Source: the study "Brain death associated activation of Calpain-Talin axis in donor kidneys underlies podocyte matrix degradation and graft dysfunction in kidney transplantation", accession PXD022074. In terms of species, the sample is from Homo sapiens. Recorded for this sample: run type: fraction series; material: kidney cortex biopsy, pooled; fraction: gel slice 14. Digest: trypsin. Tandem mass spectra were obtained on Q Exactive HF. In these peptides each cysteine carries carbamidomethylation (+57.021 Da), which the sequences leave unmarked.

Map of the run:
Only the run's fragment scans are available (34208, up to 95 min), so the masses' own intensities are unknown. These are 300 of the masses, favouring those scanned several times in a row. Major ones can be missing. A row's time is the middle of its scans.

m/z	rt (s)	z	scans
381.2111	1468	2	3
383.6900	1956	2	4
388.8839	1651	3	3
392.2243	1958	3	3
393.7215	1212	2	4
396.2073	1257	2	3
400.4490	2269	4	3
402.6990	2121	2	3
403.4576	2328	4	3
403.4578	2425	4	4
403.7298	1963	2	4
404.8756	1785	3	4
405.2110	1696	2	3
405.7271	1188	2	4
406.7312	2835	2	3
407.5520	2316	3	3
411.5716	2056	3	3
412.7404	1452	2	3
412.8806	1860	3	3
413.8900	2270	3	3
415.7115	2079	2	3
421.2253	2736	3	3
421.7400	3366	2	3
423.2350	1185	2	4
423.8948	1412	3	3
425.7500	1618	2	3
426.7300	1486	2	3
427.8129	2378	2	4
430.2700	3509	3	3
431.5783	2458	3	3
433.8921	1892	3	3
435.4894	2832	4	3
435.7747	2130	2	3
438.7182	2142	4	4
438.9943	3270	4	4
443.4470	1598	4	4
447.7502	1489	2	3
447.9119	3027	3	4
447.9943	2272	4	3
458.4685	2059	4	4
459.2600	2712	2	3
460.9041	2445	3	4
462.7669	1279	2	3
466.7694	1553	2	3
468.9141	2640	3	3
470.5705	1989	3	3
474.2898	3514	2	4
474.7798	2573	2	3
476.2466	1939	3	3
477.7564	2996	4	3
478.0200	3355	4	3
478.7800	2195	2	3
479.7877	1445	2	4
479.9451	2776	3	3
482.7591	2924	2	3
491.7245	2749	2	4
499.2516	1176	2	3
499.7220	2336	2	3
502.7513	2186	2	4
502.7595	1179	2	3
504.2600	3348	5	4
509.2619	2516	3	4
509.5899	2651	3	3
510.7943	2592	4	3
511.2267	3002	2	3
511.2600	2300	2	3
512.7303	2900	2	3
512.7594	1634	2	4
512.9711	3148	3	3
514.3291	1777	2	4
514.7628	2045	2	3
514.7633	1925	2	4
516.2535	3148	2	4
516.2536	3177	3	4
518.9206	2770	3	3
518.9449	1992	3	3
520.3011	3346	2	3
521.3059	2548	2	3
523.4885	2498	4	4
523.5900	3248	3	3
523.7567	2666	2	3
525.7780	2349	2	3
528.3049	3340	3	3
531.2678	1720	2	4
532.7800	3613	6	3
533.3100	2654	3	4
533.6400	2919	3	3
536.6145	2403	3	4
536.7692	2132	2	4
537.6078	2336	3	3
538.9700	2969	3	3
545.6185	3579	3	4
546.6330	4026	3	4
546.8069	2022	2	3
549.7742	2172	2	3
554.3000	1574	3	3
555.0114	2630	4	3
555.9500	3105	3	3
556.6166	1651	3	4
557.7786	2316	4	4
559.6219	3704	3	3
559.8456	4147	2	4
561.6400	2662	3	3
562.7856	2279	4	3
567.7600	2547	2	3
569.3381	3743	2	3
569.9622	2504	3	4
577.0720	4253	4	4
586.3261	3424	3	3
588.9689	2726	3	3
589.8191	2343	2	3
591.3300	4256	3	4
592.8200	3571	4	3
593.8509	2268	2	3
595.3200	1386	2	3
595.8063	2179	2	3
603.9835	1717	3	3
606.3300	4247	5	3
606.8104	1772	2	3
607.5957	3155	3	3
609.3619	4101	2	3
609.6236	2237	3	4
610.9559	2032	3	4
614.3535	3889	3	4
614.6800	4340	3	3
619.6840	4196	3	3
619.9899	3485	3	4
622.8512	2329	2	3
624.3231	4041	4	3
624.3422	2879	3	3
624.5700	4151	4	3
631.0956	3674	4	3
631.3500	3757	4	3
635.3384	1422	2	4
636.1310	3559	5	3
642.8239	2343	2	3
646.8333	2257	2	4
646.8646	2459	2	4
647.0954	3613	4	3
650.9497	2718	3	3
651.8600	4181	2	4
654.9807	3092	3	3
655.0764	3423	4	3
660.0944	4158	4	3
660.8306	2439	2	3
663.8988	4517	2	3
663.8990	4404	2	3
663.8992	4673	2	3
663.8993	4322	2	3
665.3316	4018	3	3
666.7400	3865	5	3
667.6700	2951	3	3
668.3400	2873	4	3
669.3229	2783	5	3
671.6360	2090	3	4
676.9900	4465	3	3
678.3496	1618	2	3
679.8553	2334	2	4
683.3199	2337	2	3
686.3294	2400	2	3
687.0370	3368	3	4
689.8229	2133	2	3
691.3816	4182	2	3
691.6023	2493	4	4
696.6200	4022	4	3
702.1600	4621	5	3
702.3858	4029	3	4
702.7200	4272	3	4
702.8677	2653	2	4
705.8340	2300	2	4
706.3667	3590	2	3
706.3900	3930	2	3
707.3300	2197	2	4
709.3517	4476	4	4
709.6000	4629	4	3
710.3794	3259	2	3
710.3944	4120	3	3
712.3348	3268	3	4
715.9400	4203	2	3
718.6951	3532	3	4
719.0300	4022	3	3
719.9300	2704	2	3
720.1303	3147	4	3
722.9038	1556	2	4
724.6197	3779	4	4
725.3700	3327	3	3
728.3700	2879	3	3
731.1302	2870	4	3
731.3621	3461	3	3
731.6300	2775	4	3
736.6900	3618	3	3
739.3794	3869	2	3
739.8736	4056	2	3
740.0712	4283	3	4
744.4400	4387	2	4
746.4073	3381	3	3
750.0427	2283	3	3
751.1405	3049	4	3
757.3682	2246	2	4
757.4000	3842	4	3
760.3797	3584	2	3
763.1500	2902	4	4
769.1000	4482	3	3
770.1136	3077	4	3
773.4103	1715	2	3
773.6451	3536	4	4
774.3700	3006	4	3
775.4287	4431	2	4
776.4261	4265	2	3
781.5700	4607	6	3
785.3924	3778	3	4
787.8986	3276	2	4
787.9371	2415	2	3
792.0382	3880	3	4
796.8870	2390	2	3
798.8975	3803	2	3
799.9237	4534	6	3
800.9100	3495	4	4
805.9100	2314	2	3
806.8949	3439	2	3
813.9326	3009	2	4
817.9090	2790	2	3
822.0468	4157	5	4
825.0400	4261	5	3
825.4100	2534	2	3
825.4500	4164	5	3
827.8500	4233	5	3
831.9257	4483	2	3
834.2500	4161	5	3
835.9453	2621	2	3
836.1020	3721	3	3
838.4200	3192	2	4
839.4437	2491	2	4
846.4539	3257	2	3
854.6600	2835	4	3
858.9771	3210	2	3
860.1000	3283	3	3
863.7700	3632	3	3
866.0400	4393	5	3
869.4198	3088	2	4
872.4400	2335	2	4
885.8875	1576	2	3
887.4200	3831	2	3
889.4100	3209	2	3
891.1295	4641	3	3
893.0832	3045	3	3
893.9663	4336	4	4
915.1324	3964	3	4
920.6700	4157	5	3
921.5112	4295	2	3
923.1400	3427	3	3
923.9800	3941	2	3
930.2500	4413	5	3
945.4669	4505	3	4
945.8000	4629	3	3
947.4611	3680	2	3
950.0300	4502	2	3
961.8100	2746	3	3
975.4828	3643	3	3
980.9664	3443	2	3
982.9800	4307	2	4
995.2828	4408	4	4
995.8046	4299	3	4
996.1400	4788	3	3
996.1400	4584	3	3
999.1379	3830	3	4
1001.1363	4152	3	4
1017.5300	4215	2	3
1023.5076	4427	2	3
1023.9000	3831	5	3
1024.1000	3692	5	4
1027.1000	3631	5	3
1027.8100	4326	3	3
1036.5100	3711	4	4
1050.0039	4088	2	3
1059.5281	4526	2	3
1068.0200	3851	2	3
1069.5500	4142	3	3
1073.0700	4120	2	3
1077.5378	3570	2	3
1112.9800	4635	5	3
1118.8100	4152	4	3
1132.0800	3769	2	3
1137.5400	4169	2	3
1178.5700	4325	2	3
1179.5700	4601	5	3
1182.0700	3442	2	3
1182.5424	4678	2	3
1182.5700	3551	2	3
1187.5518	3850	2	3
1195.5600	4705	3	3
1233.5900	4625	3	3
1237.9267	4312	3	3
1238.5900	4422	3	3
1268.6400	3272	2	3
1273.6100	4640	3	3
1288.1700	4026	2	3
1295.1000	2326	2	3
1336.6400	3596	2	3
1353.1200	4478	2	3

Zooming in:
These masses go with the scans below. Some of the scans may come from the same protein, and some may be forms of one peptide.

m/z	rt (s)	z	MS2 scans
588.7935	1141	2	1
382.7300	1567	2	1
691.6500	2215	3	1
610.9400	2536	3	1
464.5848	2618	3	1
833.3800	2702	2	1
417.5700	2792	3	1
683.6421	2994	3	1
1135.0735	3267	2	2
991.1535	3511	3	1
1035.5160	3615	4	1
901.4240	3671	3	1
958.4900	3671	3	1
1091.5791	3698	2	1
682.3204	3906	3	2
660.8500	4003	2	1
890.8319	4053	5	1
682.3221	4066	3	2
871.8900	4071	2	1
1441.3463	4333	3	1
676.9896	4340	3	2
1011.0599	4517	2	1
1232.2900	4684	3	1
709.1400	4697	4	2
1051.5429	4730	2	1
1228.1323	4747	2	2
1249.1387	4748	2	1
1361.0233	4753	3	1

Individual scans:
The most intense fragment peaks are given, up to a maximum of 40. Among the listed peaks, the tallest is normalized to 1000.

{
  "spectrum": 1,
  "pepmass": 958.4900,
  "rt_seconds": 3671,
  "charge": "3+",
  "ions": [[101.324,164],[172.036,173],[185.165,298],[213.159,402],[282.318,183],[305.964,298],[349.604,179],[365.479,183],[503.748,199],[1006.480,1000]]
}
Fragment ions:
y8: 1006.480
b2: 213.159
a2: 185.165
y8^2: 503.748
Leading candidate: VILAEFDYKAEPLETFPFDQSKER at M+1, probability 0.60

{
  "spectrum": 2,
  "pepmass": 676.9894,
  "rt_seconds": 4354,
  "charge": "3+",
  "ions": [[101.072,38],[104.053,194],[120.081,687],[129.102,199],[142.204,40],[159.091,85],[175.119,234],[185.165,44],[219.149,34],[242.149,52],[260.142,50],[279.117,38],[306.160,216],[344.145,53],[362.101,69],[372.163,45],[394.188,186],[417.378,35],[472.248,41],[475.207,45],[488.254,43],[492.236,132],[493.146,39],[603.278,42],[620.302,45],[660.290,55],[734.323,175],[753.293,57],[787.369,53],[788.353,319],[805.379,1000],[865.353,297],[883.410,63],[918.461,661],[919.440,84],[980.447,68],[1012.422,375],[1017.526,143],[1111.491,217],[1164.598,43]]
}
Fragment ions:
y6: 805.379
Imm-F: 120.081
y7: 918.461
b8: 1012.422
y6-NH3: 788.353
b7: 865.353
y1: 175.119
b9: 1111.491
y2: 306.160
Imm-M: 104.053
b6: 734.323
y8: 1017.526
y3: 492.236
Imm-W: 159.091
int(DDM): 362.101
y5-NH3: 660.290
int(IDD): 344.145
int(LQ): 242.149
b2: 260.142
y4: 620.302
y3-NH3: 475.207
y9: 1164.598
b4: 488.254
b5: 603.278
int(MF): 279.117
Imm-Q: 101.072
Leading candidate: MKIDDMMFVLQGQWMR, probability 0.99

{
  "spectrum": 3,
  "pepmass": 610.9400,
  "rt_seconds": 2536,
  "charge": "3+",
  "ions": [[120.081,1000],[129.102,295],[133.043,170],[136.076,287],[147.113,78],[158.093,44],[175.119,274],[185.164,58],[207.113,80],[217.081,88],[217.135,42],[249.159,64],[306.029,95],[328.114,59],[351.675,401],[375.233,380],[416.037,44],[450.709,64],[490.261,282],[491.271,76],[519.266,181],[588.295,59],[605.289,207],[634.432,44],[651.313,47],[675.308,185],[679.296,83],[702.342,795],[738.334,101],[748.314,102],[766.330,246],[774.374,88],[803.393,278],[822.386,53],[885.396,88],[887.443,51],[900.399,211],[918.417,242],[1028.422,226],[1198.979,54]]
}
Fragment ions:
Imm-F: 120.081
y6: 702.342
y6^2: 351.675
y3: 375.233
y4: 490.261
y7: 803.393
y1: 175.119
b7: 766.330
y8: 918.417
b9: 1028.422
y8-H2O: 900.399
y5: 605.289
b5: 519.266
Imm-C(cam): 133.043
b7-H2O: 748.314
a7: 738.334
int(DT): 217.081
b6: 679.296
a5: 491.271
y8-H2O^2: 450.709
int(PDD): 328.114
y1-NH3: 158.093
Leading candidate: GRGTFCSFDTPDDSIR, probability 0.99

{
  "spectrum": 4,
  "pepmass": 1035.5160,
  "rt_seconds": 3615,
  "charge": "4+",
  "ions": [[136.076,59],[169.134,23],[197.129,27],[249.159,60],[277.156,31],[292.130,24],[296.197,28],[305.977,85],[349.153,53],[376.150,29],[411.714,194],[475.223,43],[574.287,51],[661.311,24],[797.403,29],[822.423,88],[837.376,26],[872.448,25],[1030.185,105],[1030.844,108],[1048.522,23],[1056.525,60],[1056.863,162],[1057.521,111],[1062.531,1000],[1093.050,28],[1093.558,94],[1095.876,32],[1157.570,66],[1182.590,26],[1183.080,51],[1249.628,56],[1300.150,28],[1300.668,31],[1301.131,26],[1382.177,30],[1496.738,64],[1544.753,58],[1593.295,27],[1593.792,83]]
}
Fragment ions:
y30^3: 1062.531
y7^2: 411.714
y19^2: 1057.521
y29^3: 1030.185
y7: 822.423
y30^2 13C: 1593.792
y21^2: 1157.570
a2: 249.159
Imm-Y: 136.076
y29^2: 1544.753
y23^2: 1249.628
b2: 277.156
y20^2: 1093.050
y24^2: 1300.150
int(VP): 197.129
y30^2: 1593.295
b7-H2O: 837.376
int(YQ): 292.130
y19-H2O^2: 1048.522
int(VP-CO): 169.134
Leading candidate: LYTEGYQVPPGATYTAIEAPKGEFGVYLVSDGSSRPYR, probability 0.60

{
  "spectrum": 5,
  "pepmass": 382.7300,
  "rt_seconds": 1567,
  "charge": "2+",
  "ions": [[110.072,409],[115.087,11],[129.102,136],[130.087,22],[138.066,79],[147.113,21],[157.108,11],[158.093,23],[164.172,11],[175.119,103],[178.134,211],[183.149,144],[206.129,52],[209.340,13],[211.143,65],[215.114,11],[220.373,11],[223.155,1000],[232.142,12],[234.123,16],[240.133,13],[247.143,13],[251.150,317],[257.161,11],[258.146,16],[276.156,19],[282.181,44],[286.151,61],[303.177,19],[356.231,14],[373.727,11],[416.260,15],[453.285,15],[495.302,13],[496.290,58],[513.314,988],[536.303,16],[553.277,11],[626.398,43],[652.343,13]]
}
Fragment ions: none made
Leading candidate: none found

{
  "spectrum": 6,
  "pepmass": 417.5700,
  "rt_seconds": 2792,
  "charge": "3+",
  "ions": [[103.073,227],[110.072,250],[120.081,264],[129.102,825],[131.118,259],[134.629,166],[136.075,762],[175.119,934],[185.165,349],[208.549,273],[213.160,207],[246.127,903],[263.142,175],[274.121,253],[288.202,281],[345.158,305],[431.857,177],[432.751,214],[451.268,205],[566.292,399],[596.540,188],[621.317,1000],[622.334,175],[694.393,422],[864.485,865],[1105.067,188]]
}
Fragment ions:
y1: 175.119
a2: 246.127
y7: 864.485
Imm-Y: 136.075
y5: 694.393
y4: 566.292
int(CLA): 345.158
y2: 288.202
b2: 274.121
y7^2: 432.751
y3: 451.268
Leading candidate: LCLAVKDYIR, probability 0.99

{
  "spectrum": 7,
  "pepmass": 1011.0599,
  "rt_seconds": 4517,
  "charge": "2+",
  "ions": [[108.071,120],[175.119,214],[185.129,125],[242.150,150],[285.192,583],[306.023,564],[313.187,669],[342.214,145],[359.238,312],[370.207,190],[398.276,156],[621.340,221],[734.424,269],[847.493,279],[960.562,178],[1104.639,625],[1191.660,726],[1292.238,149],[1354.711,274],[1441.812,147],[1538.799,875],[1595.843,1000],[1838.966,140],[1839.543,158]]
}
Fragment ions:
y15: 1595.843
y14: 1538.799
y11: 1191.660
b4: 313.187
y10: 1104.639
a4: 285.192
y3: 359.238
y7: 847.493
y12: 1354.711
y6: 734.424
y5: 621.340
y1: 175.119
int(AGL): 242.150
y3-NH3: 342.214
b2: 185.129
Leading candidate: IAAGLGPSYSGSLLLFDALR, probability 0.99

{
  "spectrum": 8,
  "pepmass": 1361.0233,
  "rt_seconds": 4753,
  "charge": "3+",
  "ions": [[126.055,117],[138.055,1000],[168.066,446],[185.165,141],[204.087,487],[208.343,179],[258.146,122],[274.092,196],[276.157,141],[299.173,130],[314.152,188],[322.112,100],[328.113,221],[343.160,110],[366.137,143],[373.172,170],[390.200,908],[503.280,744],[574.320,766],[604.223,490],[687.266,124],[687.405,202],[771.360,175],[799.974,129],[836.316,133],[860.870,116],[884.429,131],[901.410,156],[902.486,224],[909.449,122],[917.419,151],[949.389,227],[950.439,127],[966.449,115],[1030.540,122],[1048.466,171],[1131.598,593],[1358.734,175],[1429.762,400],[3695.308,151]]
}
Fragment ions:
y3: 390.200
y5: 574.320
y4: 503.280
y10: 1131.598
int(PDDFE): 604.223
y13: 1429.762
y8: 902.486
int(PDD): 328.113
y6: 687.405
y12: 1358.734
b9: 1048.466
y3-NH3: 373.172
b8: 917.419
a2: 185.165
y2: 276.157
int(LAN): 299.173
y2-H2O: 258.146
y9: 1030.540
int(IND): 343.160
Leading candidate: IVPDDFETMLNSNINDLLMVTYLANLTQSQIALNEK, probability 0.90

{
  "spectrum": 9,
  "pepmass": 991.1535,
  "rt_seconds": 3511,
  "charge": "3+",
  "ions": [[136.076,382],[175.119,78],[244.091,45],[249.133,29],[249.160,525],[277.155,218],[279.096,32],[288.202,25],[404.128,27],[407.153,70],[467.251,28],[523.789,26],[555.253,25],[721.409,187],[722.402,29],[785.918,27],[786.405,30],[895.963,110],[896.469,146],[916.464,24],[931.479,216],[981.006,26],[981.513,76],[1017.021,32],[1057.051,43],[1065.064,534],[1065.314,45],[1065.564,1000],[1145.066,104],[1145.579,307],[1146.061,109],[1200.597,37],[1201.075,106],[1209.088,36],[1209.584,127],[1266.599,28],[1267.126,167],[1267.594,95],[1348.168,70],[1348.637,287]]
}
Fragment ions:
y19^2 13C: 1065.564
y19^2: 1065.064
a2: 249.160
Imm-Y: 136.076
b2: 277.155
y16^2: 931.479
y5: 721.409
y15^2 13C: 896.469
y15^2: 895.963
y20^2: 1145.066
y1: 175.119
y23^2: 1348.168
int(YDQ): 407.153
int(DQ): 244.091
y21-NH3^2: 1200.597
y21^2: 1209.088
int(YD): 279.096
y7^2: 467.251
y22^2: 1266.599
y13^2: 785.918
y8^2: 523.789
y17^2: 981.006
b4: 555.253
y2: 288.202
y7-NH3: 916.464
Leading candidate: YIYDQCPAVAGYGPIEQLPDYNRIR, probability 0.99

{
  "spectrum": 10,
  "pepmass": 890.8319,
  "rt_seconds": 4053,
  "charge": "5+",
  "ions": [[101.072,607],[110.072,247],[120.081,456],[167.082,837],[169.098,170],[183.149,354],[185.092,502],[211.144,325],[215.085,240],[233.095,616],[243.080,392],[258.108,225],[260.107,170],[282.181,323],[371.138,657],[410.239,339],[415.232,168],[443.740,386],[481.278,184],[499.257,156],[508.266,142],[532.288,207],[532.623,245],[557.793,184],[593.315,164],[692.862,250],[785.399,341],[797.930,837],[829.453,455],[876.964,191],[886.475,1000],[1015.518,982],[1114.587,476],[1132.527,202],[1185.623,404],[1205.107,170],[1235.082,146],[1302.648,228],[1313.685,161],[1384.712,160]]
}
Fragment ions:
y8: 886.475
y9: 1015.518
int(PS-H2O): 167.082
y15^2: 797.930
b3-H2O: 371.138
a2: 233.095
Imm-Q: 101.072
int(PS): 185.092
y10: 1114.587
Imm-F: 120.081
y7: 829.453
y11: 1185.623
b2-H2O: 243.080
y8^2: 443.740
int(PL-CO): 183.149
int(PLAQ): 410.239
int(PL): 211.144
int(PLA): 282.181
y13^2: 692.862
Imm-H: 110.072
y15^3 13C: 532.623
int(QE): 258.108
y15^3: 532.288
y17^2: 876.964
y10^2: 557.793
int(PLAQA): 481.278
int(MQ): 260.107
y7^2: 415.232
y11^2: 593.315
y12: 1313.685
y13: 1384.712
y9-H2O^2: 499.257
y9^2: 508.266
Leading candidate: EMQENDASMRDVVFNYLHATAFQGTPLAQAVEGPSENVRK, probability 0.60

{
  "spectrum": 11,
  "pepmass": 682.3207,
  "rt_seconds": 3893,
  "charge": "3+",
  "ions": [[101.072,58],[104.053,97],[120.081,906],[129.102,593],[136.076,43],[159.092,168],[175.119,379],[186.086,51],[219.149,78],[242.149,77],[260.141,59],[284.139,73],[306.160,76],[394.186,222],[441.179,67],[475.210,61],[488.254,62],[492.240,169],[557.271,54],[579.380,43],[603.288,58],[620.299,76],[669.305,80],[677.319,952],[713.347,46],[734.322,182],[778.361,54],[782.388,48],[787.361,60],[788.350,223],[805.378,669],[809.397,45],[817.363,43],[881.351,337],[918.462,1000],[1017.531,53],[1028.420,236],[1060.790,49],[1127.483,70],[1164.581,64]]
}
Compared with scan 2, the neutral mass is about 15.99 Da heavier. Shared peaks include that scan's b6, y1, y2, y3, y4, y6, y7 and y8. Shifted by that mass: scan 2's b7 to 881.351, b8 to 1028.420, b9 to 1127.483.
Fragment ions:
y7: 918.462
y5: 677.319
Imm-F: 120.081
y6: 805.378
y1: 175.119
b7: 881.351
b8: 1028.420
y6-NH3: 788.350
b6: 734.322
y3: 492.240
Imm-W: 159.092
Imm-M: 104.053
int(LQ): 242.149
y2: 306.160
y4: 620.299
b9: 1127.483
b7^2: 441.179
b4: 488.254
y3-NH3: 475.210
b2: 260.141
Imm-Q: 101.072
b5: 603.288
y8: 1017.531
int(QG): 186.086
b7-CH4SO: 817.363
Leading candidate: MKIDDMM(+15.99)FVLQGQWMR, probability 0.95

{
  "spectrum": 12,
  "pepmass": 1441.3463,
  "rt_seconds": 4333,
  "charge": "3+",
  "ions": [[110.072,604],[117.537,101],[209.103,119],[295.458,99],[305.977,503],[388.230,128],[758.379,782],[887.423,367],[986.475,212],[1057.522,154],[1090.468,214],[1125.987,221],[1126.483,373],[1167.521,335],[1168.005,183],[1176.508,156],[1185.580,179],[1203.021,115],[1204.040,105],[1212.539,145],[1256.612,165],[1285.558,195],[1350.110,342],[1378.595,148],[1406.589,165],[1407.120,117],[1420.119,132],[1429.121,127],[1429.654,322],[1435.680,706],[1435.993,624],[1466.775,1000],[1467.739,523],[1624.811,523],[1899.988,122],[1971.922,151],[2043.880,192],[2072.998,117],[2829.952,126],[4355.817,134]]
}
Fragment ions:
y14: 1466.775
y7: 758.379
prec-NH3^3: 1435.680
Imm-H: 110.072
y16: 1624.811
b19^2 13C: 1126.483
y8: 887.423
b20-H2O^2: 1167.521
b19^2: 1125.987
b18^2: 1090.468
y9: 986.475
b22^2: 1285.558
b20-NH3^2: 1168.005
y11: 1185.580
b12: 1406.589
y12: 1256.612
b20^2: 1176.508
y10: 1057.522
b25-NH3^2: 1420.119
y3: 388.230
y18: 1899.988
int(HA): 209.103
b21-H2O^2: 1203.021
Leading candidate: EMQENDASMRDVVFNYLHATAFQGTPLAQAVEGPSENVR, probability 0.90

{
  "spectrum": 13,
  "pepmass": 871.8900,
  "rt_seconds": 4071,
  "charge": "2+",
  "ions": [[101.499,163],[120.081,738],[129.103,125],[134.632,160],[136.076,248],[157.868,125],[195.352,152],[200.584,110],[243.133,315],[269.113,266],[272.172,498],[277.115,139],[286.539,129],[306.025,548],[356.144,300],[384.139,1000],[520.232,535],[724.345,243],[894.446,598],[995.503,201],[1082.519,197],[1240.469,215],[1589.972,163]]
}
Fragment ions: none made
Leading candidate: none found

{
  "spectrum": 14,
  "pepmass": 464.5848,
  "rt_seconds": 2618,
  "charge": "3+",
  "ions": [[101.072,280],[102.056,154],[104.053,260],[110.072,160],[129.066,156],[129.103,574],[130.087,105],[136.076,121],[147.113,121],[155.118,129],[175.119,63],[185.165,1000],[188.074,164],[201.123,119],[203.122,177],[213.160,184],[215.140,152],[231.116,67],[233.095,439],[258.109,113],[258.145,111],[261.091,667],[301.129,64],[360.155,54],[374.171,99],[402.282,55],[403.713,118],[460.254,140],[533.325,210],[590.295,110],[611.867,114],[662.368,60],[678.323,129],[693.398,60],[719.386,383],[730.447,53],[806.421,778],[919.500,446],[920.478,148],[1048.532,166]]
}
Fragment ions:
a2: 185.165
y7: 806.421
int(ME): 261.091
y1-H2O: 129.103
y8: 919.500
int(ME-CO): 233.095
y6: 719.386
Imm-M: 104.053
y4: 533.325
b2: 213.160
int(VM-CO): 203.122
y9: 1048.532
Imm-E: 102.056
y8^2: 460.254
y1: 147.113
int(LS): 201.123
y7^2: 403.713
int(LSG): 258.145
y10^2: 590.295
y1-NH3: 130.087
int(MEL): 374.171
int(VM): 231.116
y5: 662.368
y3: 402.282
Leading candidate: LVMELSGEMVRK, probability 0.99

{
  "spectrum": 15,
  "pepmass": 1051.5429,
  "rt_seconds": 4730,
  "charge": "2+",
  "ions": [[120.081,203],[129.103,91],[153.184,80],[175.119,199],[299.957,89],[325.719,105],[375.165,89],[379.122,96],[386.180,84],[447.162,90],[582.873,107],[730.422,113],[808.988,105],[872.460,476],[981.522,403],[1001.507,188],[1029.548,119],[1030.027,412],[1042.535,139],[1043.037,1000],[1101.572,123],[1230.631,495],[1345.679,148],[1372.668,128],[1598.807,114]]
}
Fragment ions:
prec-NH3^2: 1043.037
y10: 1230.631
b7: 872.460
y16^2: 981.522
Imm-F: 120.081
y1: 175.119
b8: 1001.507
prec-H2O^2: 1042.535
b11: 1372.668
y6: 730.422
b3: 375.165
y3-NH3: 386.180
Leading candidate: (+26.02)-NFSLRLDELEELLTNNR, probability 0.40

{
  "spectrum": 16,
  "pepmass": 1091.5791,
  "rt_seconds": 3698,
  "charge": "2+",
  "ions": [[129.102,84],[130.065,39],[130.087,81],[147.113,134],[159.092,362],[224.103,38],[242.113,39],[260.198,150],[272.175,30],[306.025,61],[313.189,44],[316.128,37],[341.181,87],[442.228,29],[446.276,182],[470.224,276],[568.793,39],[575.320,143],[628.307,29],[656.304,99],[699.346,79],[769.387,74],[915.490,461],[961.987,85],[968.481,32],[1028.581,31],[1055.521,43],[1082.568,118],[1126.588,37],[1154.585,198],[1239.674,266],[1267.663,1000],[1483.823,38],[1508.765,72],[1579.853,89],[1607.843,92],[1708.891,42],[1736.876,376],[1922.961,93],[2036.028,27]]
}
Fragment ions:
b13: 1267.663
y8: 915.490
b18: 1736.876
Imm-W: 159.092
int(PSGVE): 470.224
a13: 1239.674
b12: 1154.585
y3: 446.276
y2: 260.198
y4: 575.320
y1: 147.113
prec-H2O^2: 1082.568
int(PSGVEW): 656.304
b19: 1922.961
b17: 1607.843
a17: 1579.853
int(PSGV): 341.181
b19^2: 961.987
y1-H2O: 129.102
y1-NH3: 130.087
b7: 699.346
b16: 1508.765
b11: 1055.521
a18: 1708.891
int(PSG): 242.113
b12-H2O^2: 568.793
int(PSG-H2O): 224.103
y14: 1483.823
int(EW): 316.128
a12: 1126.588
b10: 968.481
y9: 1028.581
b20: 2036.028
Leading candidate: (-17.03)-QLSSSGRPTASVIPSGVEWIK, probability 0.99

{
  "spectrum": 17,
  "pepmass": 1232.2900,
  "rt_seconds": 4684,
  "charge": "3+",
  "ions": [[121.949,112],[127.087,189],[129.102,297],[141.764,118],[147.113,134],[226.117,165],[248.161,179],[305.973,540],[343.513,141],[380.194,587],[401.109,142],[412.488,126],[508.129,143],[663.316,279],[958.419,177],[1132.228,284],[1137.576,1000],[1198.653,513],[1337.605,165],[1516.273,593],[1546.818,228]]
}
Fragment ions:
y32^3: 1137.576
y28^2: 1516.273
int(PGPQ): 380.194
y11: 1198.653
y1-H2O: 129.102
b7: 663.316
y14: 1546.818
a2: 127.087
y2: 248.161
y1: 147.113
Leading candidate: GPEPGPQPTMEGDVLDTLEALGYKGPLLEEQALTK at M+1, probability 0.60

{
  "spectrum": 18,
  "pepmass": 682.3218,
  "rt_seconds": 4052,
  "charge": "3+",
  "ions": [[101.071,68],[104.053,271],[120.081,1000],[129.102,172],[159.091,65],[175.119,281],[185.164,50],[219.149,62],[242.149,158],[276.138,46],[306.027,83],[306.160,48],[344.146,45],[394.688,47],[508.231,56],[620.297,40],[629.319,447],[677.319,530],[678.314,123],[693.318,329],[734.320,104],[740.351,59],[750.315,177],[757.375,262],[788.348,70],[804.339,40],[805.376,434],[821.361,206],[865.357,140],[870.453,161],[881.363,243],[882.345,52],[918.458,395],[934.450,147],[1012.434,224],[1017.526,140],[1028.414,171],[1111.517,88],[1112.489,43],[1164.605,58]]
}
The same precursor as scan 11, but 3 min later. A modification may sit on another residue here, which would move the fragments between the two sites. Shared peaks include that scan's b8, y1, y2, y4, y5, y6, y7 and y8.
Fragment ions:
Imm-F: 120.081
y5: 677.319
y6: 805.376
y7: 918.458
y1: 175.119
Imm-M: 104.053
b7: 881.363
b6: 750.315
b8: 1028.414
int(LQ): 242.149
y8: 1017.526
y6-NH3: 788.348
Imm-Q: 101.071
Imm-W: 159.091
y9: 1164.605
y2: 306.160
b2: 276.138
int(IDD): 344.146
y4: 620.297
Leading candidate: M(+15.99)KIDDMMFVLQGQWMR, probability 0.90; or MKIDDM(+15.99)MFVLQGQWMR, probability 0.05
Too few site-determining ions to place the modification firmly.

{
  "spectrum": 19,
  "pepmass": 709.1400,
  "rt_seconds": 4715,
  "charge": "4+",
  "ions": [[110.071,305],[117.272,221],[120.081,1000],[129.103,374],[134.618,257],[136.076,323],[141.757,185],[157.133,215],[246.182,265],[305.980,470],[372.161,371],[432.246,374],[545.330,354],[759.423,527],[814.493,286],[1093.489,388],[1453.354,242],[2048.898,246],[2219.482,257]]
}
Fragment ions:
Imm-F: 120.081
y7: 759.423
b10: 1093.489
y4: 432.246
y1-H2O: 129.103
b3: 372.161
y5: 545.330
Imm-Y: 136.076
Imm-H: 110.071
y2: 246.182
Leading candidate: YAHMVN(+0.98)GFTALALTKLDILDVLGEVK at M+1, probability 0.50; or YAHMVNGFTALALTKLDILDVLGEVK at M+2, probability 0.05
A deamidated peptide is hard to tell from a heavier isotope of the unmodified one.

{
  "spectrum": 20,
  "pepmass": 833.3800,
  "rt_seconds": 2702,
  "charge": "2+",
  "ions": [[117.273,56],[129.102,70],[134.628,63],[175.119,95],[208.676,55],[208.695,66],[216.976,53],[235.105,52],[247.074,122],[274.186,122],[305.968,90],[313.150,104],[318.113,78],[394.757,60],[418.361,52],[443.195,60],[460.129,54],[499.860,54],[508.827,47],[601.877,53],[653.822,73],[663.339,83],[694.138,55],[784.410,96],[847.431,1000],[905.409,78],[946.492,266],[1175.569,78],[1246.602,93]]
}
Fragment ions: none made
Leading candidate: none found

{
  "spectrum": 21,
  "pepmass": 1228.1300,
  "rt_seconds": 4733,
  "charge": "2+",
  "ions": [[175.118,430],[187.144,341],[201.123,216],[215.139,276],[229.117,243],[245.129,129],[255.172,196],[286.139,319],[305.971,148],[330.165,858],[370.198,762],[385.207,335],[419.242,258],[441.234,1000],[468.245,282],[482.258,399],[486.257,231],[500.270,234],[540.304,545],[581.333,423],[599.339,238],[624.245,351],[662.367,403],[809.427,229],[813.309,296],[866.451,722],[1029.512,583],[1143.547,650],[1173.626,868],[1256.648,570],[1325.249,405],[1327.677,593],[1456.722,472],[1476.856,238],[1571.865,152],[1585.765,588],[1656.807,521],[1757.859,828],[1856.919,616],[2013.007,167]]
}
Fragment ions:
b3: 330.165
y16: 1757.859
y8: 866.451
y10: 1143.547
y17: 1856.919
y12: 1327.677
y14: 1585.765
y9: 1029.512
y11: 1256.648
y15: 1656.807
y13: 1456.722
y1: 175.118
b6-H2O: 581.333
y6: 662.367
b5-H2O: 482.258
a2: 187.144
int(DIGV): 385.207
int(DIG): 286.139
b2: 215.139
y3: 419.242
int(ID): 229.117
b6: 599.339
b5: 500.270
y7: 809.427
int(VT): 201.123
y19: 2013.007
int(ML): 245.129
Leading candidate: TIDIGVVTAEEALNYGFSGVMLR, probability 0.99

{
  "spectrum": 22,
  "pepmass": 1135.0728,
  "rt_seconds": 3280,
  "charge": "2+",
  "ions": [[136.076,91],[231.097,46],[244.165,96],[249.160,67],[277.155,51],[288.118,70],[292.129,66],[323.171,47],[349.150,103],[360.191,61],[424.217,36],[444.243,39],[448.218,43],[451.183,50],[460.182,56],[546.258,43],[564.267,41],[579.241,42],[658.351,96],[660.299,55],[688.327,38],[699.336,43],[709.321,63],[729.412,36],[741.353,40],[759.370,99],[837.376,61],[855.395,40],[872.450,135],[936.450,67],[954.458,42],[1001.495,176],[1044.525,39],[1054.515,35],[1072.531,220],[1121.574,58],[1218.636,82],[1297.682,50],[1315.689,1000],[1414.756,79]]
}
Fragment ions:
y13: 1315.689
int(GYQ): 349.150
y2: 244.165
y13^2: 658.351
Imm-Y: 136.076
y12: 1218.636
y14: 1414.756
int(TEG): 288.118
a2: 249.160
b8-H2O: 936.450
int(YQ): 292.129
b6-H2O: 709.321
b7-H2O: 837.376
b3-H2O: 360.191
y11: 1121.574
b2: 277.155
y13-H2O: 1297.682
int(YTEG): 451.183
int(PPGA): 323.171
int(TE): 231.097
int(GYQV): 448.218
b5-H2O: 546.258
b8: 954.458
b5: 564.267
b7: 855.395
y4: 444.243
y7: 729.412
int(PPGAT): 424.217
Leading candidate: LYTEGYQVPPGATYTAIEAPK, probability 0.90

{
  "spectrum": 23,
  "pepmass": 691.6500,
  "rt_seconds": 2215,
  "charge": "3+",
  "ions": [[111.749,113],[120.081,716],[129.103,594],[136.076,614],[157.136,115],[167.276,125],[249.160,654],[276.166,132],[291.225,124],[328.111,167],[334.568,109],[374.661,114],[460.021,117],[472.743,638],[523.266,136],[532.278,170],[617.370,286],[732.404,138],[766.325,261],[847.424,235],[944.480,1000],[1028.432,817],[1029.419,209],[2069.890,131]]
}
Relative to scan 3, the neutral mass is about 242.13 Da heavier. The peaks in common include scan 3's b7 and b9. Moved by the same mass, divided by the ion's charge: scan 3's y3 to 617.370 (y5 here), y4 to 732.404 (y6 here), y5 to 847.424 (y7 here), y6 to 944.480 (y8 here), y6^2 to 472.743 (y8^2 here).
Fragment ions:
y8: 944.480
b9: 1028.432
Imm-F: 120.081
y8^2: 472.743
y1-H2O: 129.103
y5: 617.370
b7: 766.325
y7: 847.424
int(PDD): 328.111
y6: 732.404
y9^2: 523.266
b7-H2O^2: 374.661
Leading candidate: GRGTFCSFDTPDDSIRNK, probability 0.90

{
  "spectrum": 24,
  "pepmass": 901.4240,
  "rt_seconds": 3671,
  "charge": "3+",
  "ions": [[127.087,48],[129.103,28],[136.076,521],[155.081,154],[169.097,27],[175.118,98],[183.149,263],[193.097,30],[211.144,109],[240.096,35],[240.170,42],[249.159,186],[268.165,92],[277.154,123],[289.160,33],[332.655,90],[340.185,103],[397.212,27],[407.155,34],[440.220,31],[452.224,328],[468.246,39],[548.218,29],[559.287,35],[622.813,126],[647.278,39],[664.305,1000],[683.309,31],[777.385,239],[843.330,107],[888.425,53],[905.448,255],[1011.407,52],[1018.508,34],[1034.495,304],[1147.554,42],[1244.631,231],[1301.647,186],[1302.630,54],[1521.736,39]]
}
Relative to scan 9, the neutral mass is about 269.19 Da lighter. The peaks in common include scan 9's b2 and y1. Shifted by that mass, divided by the ion's charge: scan 9's y5 to 452.224 (y3 here), y7^2 to 332.655 (y5^2 here).
Fragment ions:
y5: 664.305
Imm-Y: 136.076
y3: 452.224
y8: 1034.495
int(PI-CO): 183.149
y7: 905.448
y6: 777.385
y10: 1244.631
y11: 1301.647
a2: 249.159
int(GP): 155.081
y10^2: 622.813
b2: 277.154
int(PI): 211.144
b6: 843.330
int(PIE): 340.185
y1: 175.118
int(PAV): 268.165
y5^2: 332.655
y7-NH3: 888.425
b8: 1011.407
int(GP-CO): 127.087
y9: 1147.554
y5-NH3: 647.278
y13: 1521.736
int(PIEQ): 468.246
int(PAVAGY): 559.287
int(YDQ): 407.155
y2: 289.160
b5: 683.309
b3: 440.220
int(PA): 169.097
Leading candidate: YIYDQCPAVAGYGPIEQLPDYNR, probability 0.99

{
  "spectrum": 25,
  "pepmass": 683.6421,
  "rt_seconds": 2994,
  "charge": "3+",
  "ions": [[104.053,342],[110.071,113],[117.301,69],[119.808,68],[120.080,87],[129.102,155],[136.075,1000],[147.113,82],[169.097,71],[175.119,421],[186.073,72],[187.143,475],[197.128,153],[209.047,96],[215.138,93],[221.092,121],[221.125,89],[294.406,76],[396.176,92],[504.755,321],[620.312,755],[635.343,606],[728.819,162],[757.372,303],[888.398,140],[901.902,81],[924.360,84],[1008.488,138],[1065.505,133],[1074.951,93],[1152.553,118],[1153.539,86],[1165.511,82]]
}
Fragment ions:
Imm-Y: 136.075
y5: 620.312
y1: 175.119
Imm-M: 104.053
y6: 757.372
y11^2: 728.819
y7: 888.398
b2: 221.092
Imm-H: 110.071
y9: 1165.511
Leading candidate: YGMQLYQNYMHPYQGR, probability 0.90

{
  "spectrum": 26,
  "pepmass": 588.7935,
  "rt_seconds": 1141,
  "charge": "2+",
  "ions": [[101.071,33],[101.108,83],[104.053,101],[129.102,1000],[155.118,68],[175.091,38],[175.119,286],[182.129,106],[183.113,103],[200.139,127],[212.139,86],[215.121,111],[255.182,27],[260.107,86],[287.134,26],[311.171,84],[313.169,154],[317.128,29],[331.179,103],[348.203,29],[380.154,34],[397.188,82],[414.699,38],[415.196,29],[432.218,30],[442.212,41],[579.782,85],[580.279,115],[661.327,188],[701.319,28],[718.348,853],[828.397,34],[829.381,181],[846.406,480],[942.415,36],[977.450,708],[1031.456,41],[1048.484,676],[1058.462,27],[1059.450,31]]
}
Fragment ions:
y7: 718.348
y9: 977.450
y10: 1048.484
y8: 846.406
y1: 175.119
y6: 661.327
y8-NH3: 829.381
b3-H2O: 313.169
b2: 200.139
prec-NH3^2: 580.279
b2-H2O: 182.129
b2-NH3: 183.113
b3: 331.179
Imm-M: 104.053
int(MQ): 260.107
prec-H2O^2: 579.782
a1: 101.108
y10-NH3: 1031.456
b4-NH3: 442.212
y8-H2O^2: 414.699
y8-H2O: 828.397
Imm-Q: 101.071
y3: 432.218
int(MQG): 317.128
y3-NH3: 415.196
y7-NH3: 701.319
y2-NH3: 287.134
Leading candidate: KAMQGAGTQER, probability 0.99

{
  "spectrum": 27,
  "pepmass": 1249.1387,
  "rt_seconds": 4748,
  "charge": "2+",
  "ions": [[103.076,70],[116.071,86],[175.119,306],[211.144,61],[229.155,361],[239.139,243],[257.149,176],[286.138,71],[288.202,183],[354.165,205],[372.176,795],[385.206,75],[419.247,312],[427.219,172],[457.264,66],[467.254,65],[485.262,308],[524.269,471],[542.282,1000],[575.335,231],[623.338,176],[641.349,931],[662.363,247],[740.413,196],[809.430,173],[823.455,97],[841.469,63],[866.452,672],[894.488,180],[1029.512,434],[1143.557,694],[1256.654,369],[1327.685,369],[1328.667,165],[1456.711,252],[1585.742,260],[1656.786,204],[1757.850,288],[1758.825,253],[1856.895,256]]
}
Relative to scan 21, the neutral mass is about 42.02 Da heavier. The peaks in common include that scan's y10, y11, y12, y13, y14, y15, y16 and y17. Shifted by that mass: scan 21's b2 to 257.149, b3 to 372.176, b5 to 542.282, b6 to 641.349.
Fragment ions:
b5: 542.282
b6: 641.349
b3: 372.176
y10: 1143.557
y8: 866.452
b5-H2O: 524.269
y9: 1029.512
y12: 1327.685
y11: 1256.654
a2: 229.155
y3: 419.247
b4: 485.262
y1: 175.119
y16: 1757.850
y14: 1585.742
y17: 1856.895
y13: 1456.711
y6: 662.363
b2-H2O: 239.139
y5: 575.335
b3-H2O: 354.165
y15: 1656.786
b7: 740.413
y2: 288.202
b9-H2O: 894.488
b6-H2O: 623.338
b2: 257.149
y7: 809.430
b8-H2O: 823.455
a1: 116.071
int(DIGV): 385.206
int(DIG): 286.138
a4: 457.264
b4-H2O: 467.254
b8: 841.469
Leading candidate: (+42.01)-TIDIGVVTAEEALNYGFSGVMLR, probability 0.85

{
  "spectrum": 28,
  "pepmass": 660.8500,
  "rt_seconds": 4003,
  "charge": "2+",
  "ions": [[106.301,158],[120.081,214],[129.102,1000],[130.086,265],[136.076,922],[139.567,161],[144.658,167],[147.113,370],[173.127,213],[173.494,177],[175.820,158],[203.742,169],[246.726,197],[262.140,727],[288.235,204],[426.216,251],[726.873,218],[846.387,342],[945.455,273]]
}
Fragment ions: none made
Leading candidate: not identified

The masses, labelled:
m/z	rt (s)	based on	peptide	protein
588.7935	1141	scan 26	KAMQGAGTQER	ANXA7
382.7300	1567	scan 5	unassigned	-
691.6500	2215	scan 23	GRGTFCSFDTPDDSIRNK	ABAT
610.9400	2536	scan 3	GRGTFCSFDTPDDSIR	ABAT
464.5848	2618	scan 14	LVMELSGEMVRK	NDUFS2
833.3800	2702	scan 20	unassigned	-
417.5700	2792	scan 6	LCLAVKDYIR	PSMD12
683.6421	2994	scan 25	YGMQLYQNYMHPYQGR	GRB14
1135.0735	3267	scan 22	LYTEGYQVPPGATYTAIEAPK	NDUFS2
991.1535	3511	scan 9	YIYDQCPAVAGYGPIEQLPDYNRIR	UQCRC1
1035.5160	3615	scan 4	LYTEGYQVPPGATYTAIEAPKGEFGVYLVSDGSSRPYR (uncertain)	NDUFS2, if the peptide is right
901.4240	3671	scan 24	YIYDQCPAVAGYGPIEQLPDYNR	UQCRC1
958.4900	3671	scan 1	VILAEFDYKAEPLETFPFDQSKER at M+1 (uncertain)	SQOR, if the peptide is right
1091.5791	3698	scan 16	(-17.03)-QLSSSGRPTASVIPSGVEWIK	SQOR
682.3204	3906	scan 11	MKIDDMM(+15.99)FVLQGQWMR	UQCRC1
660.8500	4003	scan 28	unassigned	-
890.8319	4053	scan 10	EMQENDASMRDVVFNYLHATAFQGTPLAQAVEGPSENVRK (uncertain)	UQCRC1, if the peptide is right
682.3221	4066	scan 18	M(+15.99)KIDDMMFVLQGQWMR (site uncertain)	UQCRC1
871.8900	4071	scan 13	unassigned	-
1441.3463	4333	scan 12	EMQENDASMRDVVFNYLHATAFQGTPLAQAVEGPSENVR	UQCRC1
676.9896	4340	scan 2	MKIDDMMFVLQGQWMR	UQCRC1
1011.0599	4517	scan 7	IAAGLGPSYSGSLLLFDALR	MOCS3
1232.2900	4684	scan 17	GPEPGPQPTMEGDVLDTLEALGYKGPLLEEQALTK at M+1 (uncertain)	FAM98B, if the peptide is right
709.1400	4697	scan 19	YAHMVN(+0.98)GFTALALTKLDILDVLGEVK at M+1 (uncertain)	ADSS1, if the peptide is right
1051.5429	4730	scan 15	(+26.02)-NFSLRLDELEELLTNNR (only a guess)	NDUFS2, if the peptide is right
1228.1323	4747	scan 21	TIDIGVVTAEEALNYGFSGVMLR	NDUFS2
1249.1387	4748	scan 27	(+42.01)-TIDIGVVTAEEALNYGFSGVMLR	NDUFS2
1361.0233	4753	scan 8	IVPDDFETMLNSNINDLLMVTYLANLTQSQIALNEK	EIF3F

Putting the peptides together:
- Scans 2, 9, 11, 12, 18 and 24: 4 peptides of Cytochrome b-c1 complex subunit 1, mitochondrial (UQCRC1, P31930). These scans cover residues 171-209, 363-378 and 448-472 of its 480 residues. Scan 10 may belong here too.
- Scans 3 and 23: 2 peptides of 4-aminobutyrate aminotransferase, mitochondrial (ABAT, P80404). These scans cover residues 435-452 of its 500 residues.
- Scans 14, 21, 22 and 27: 3 peptides of NADH dehydrogenase [ubiquinone] iron-sulfur protein 2, mitochondrial (NDUFS2, O75306). These scans cover residues 97-108, 272-294 and 384-404 of its 463 residues. Scans 4 and 15 may belong here too.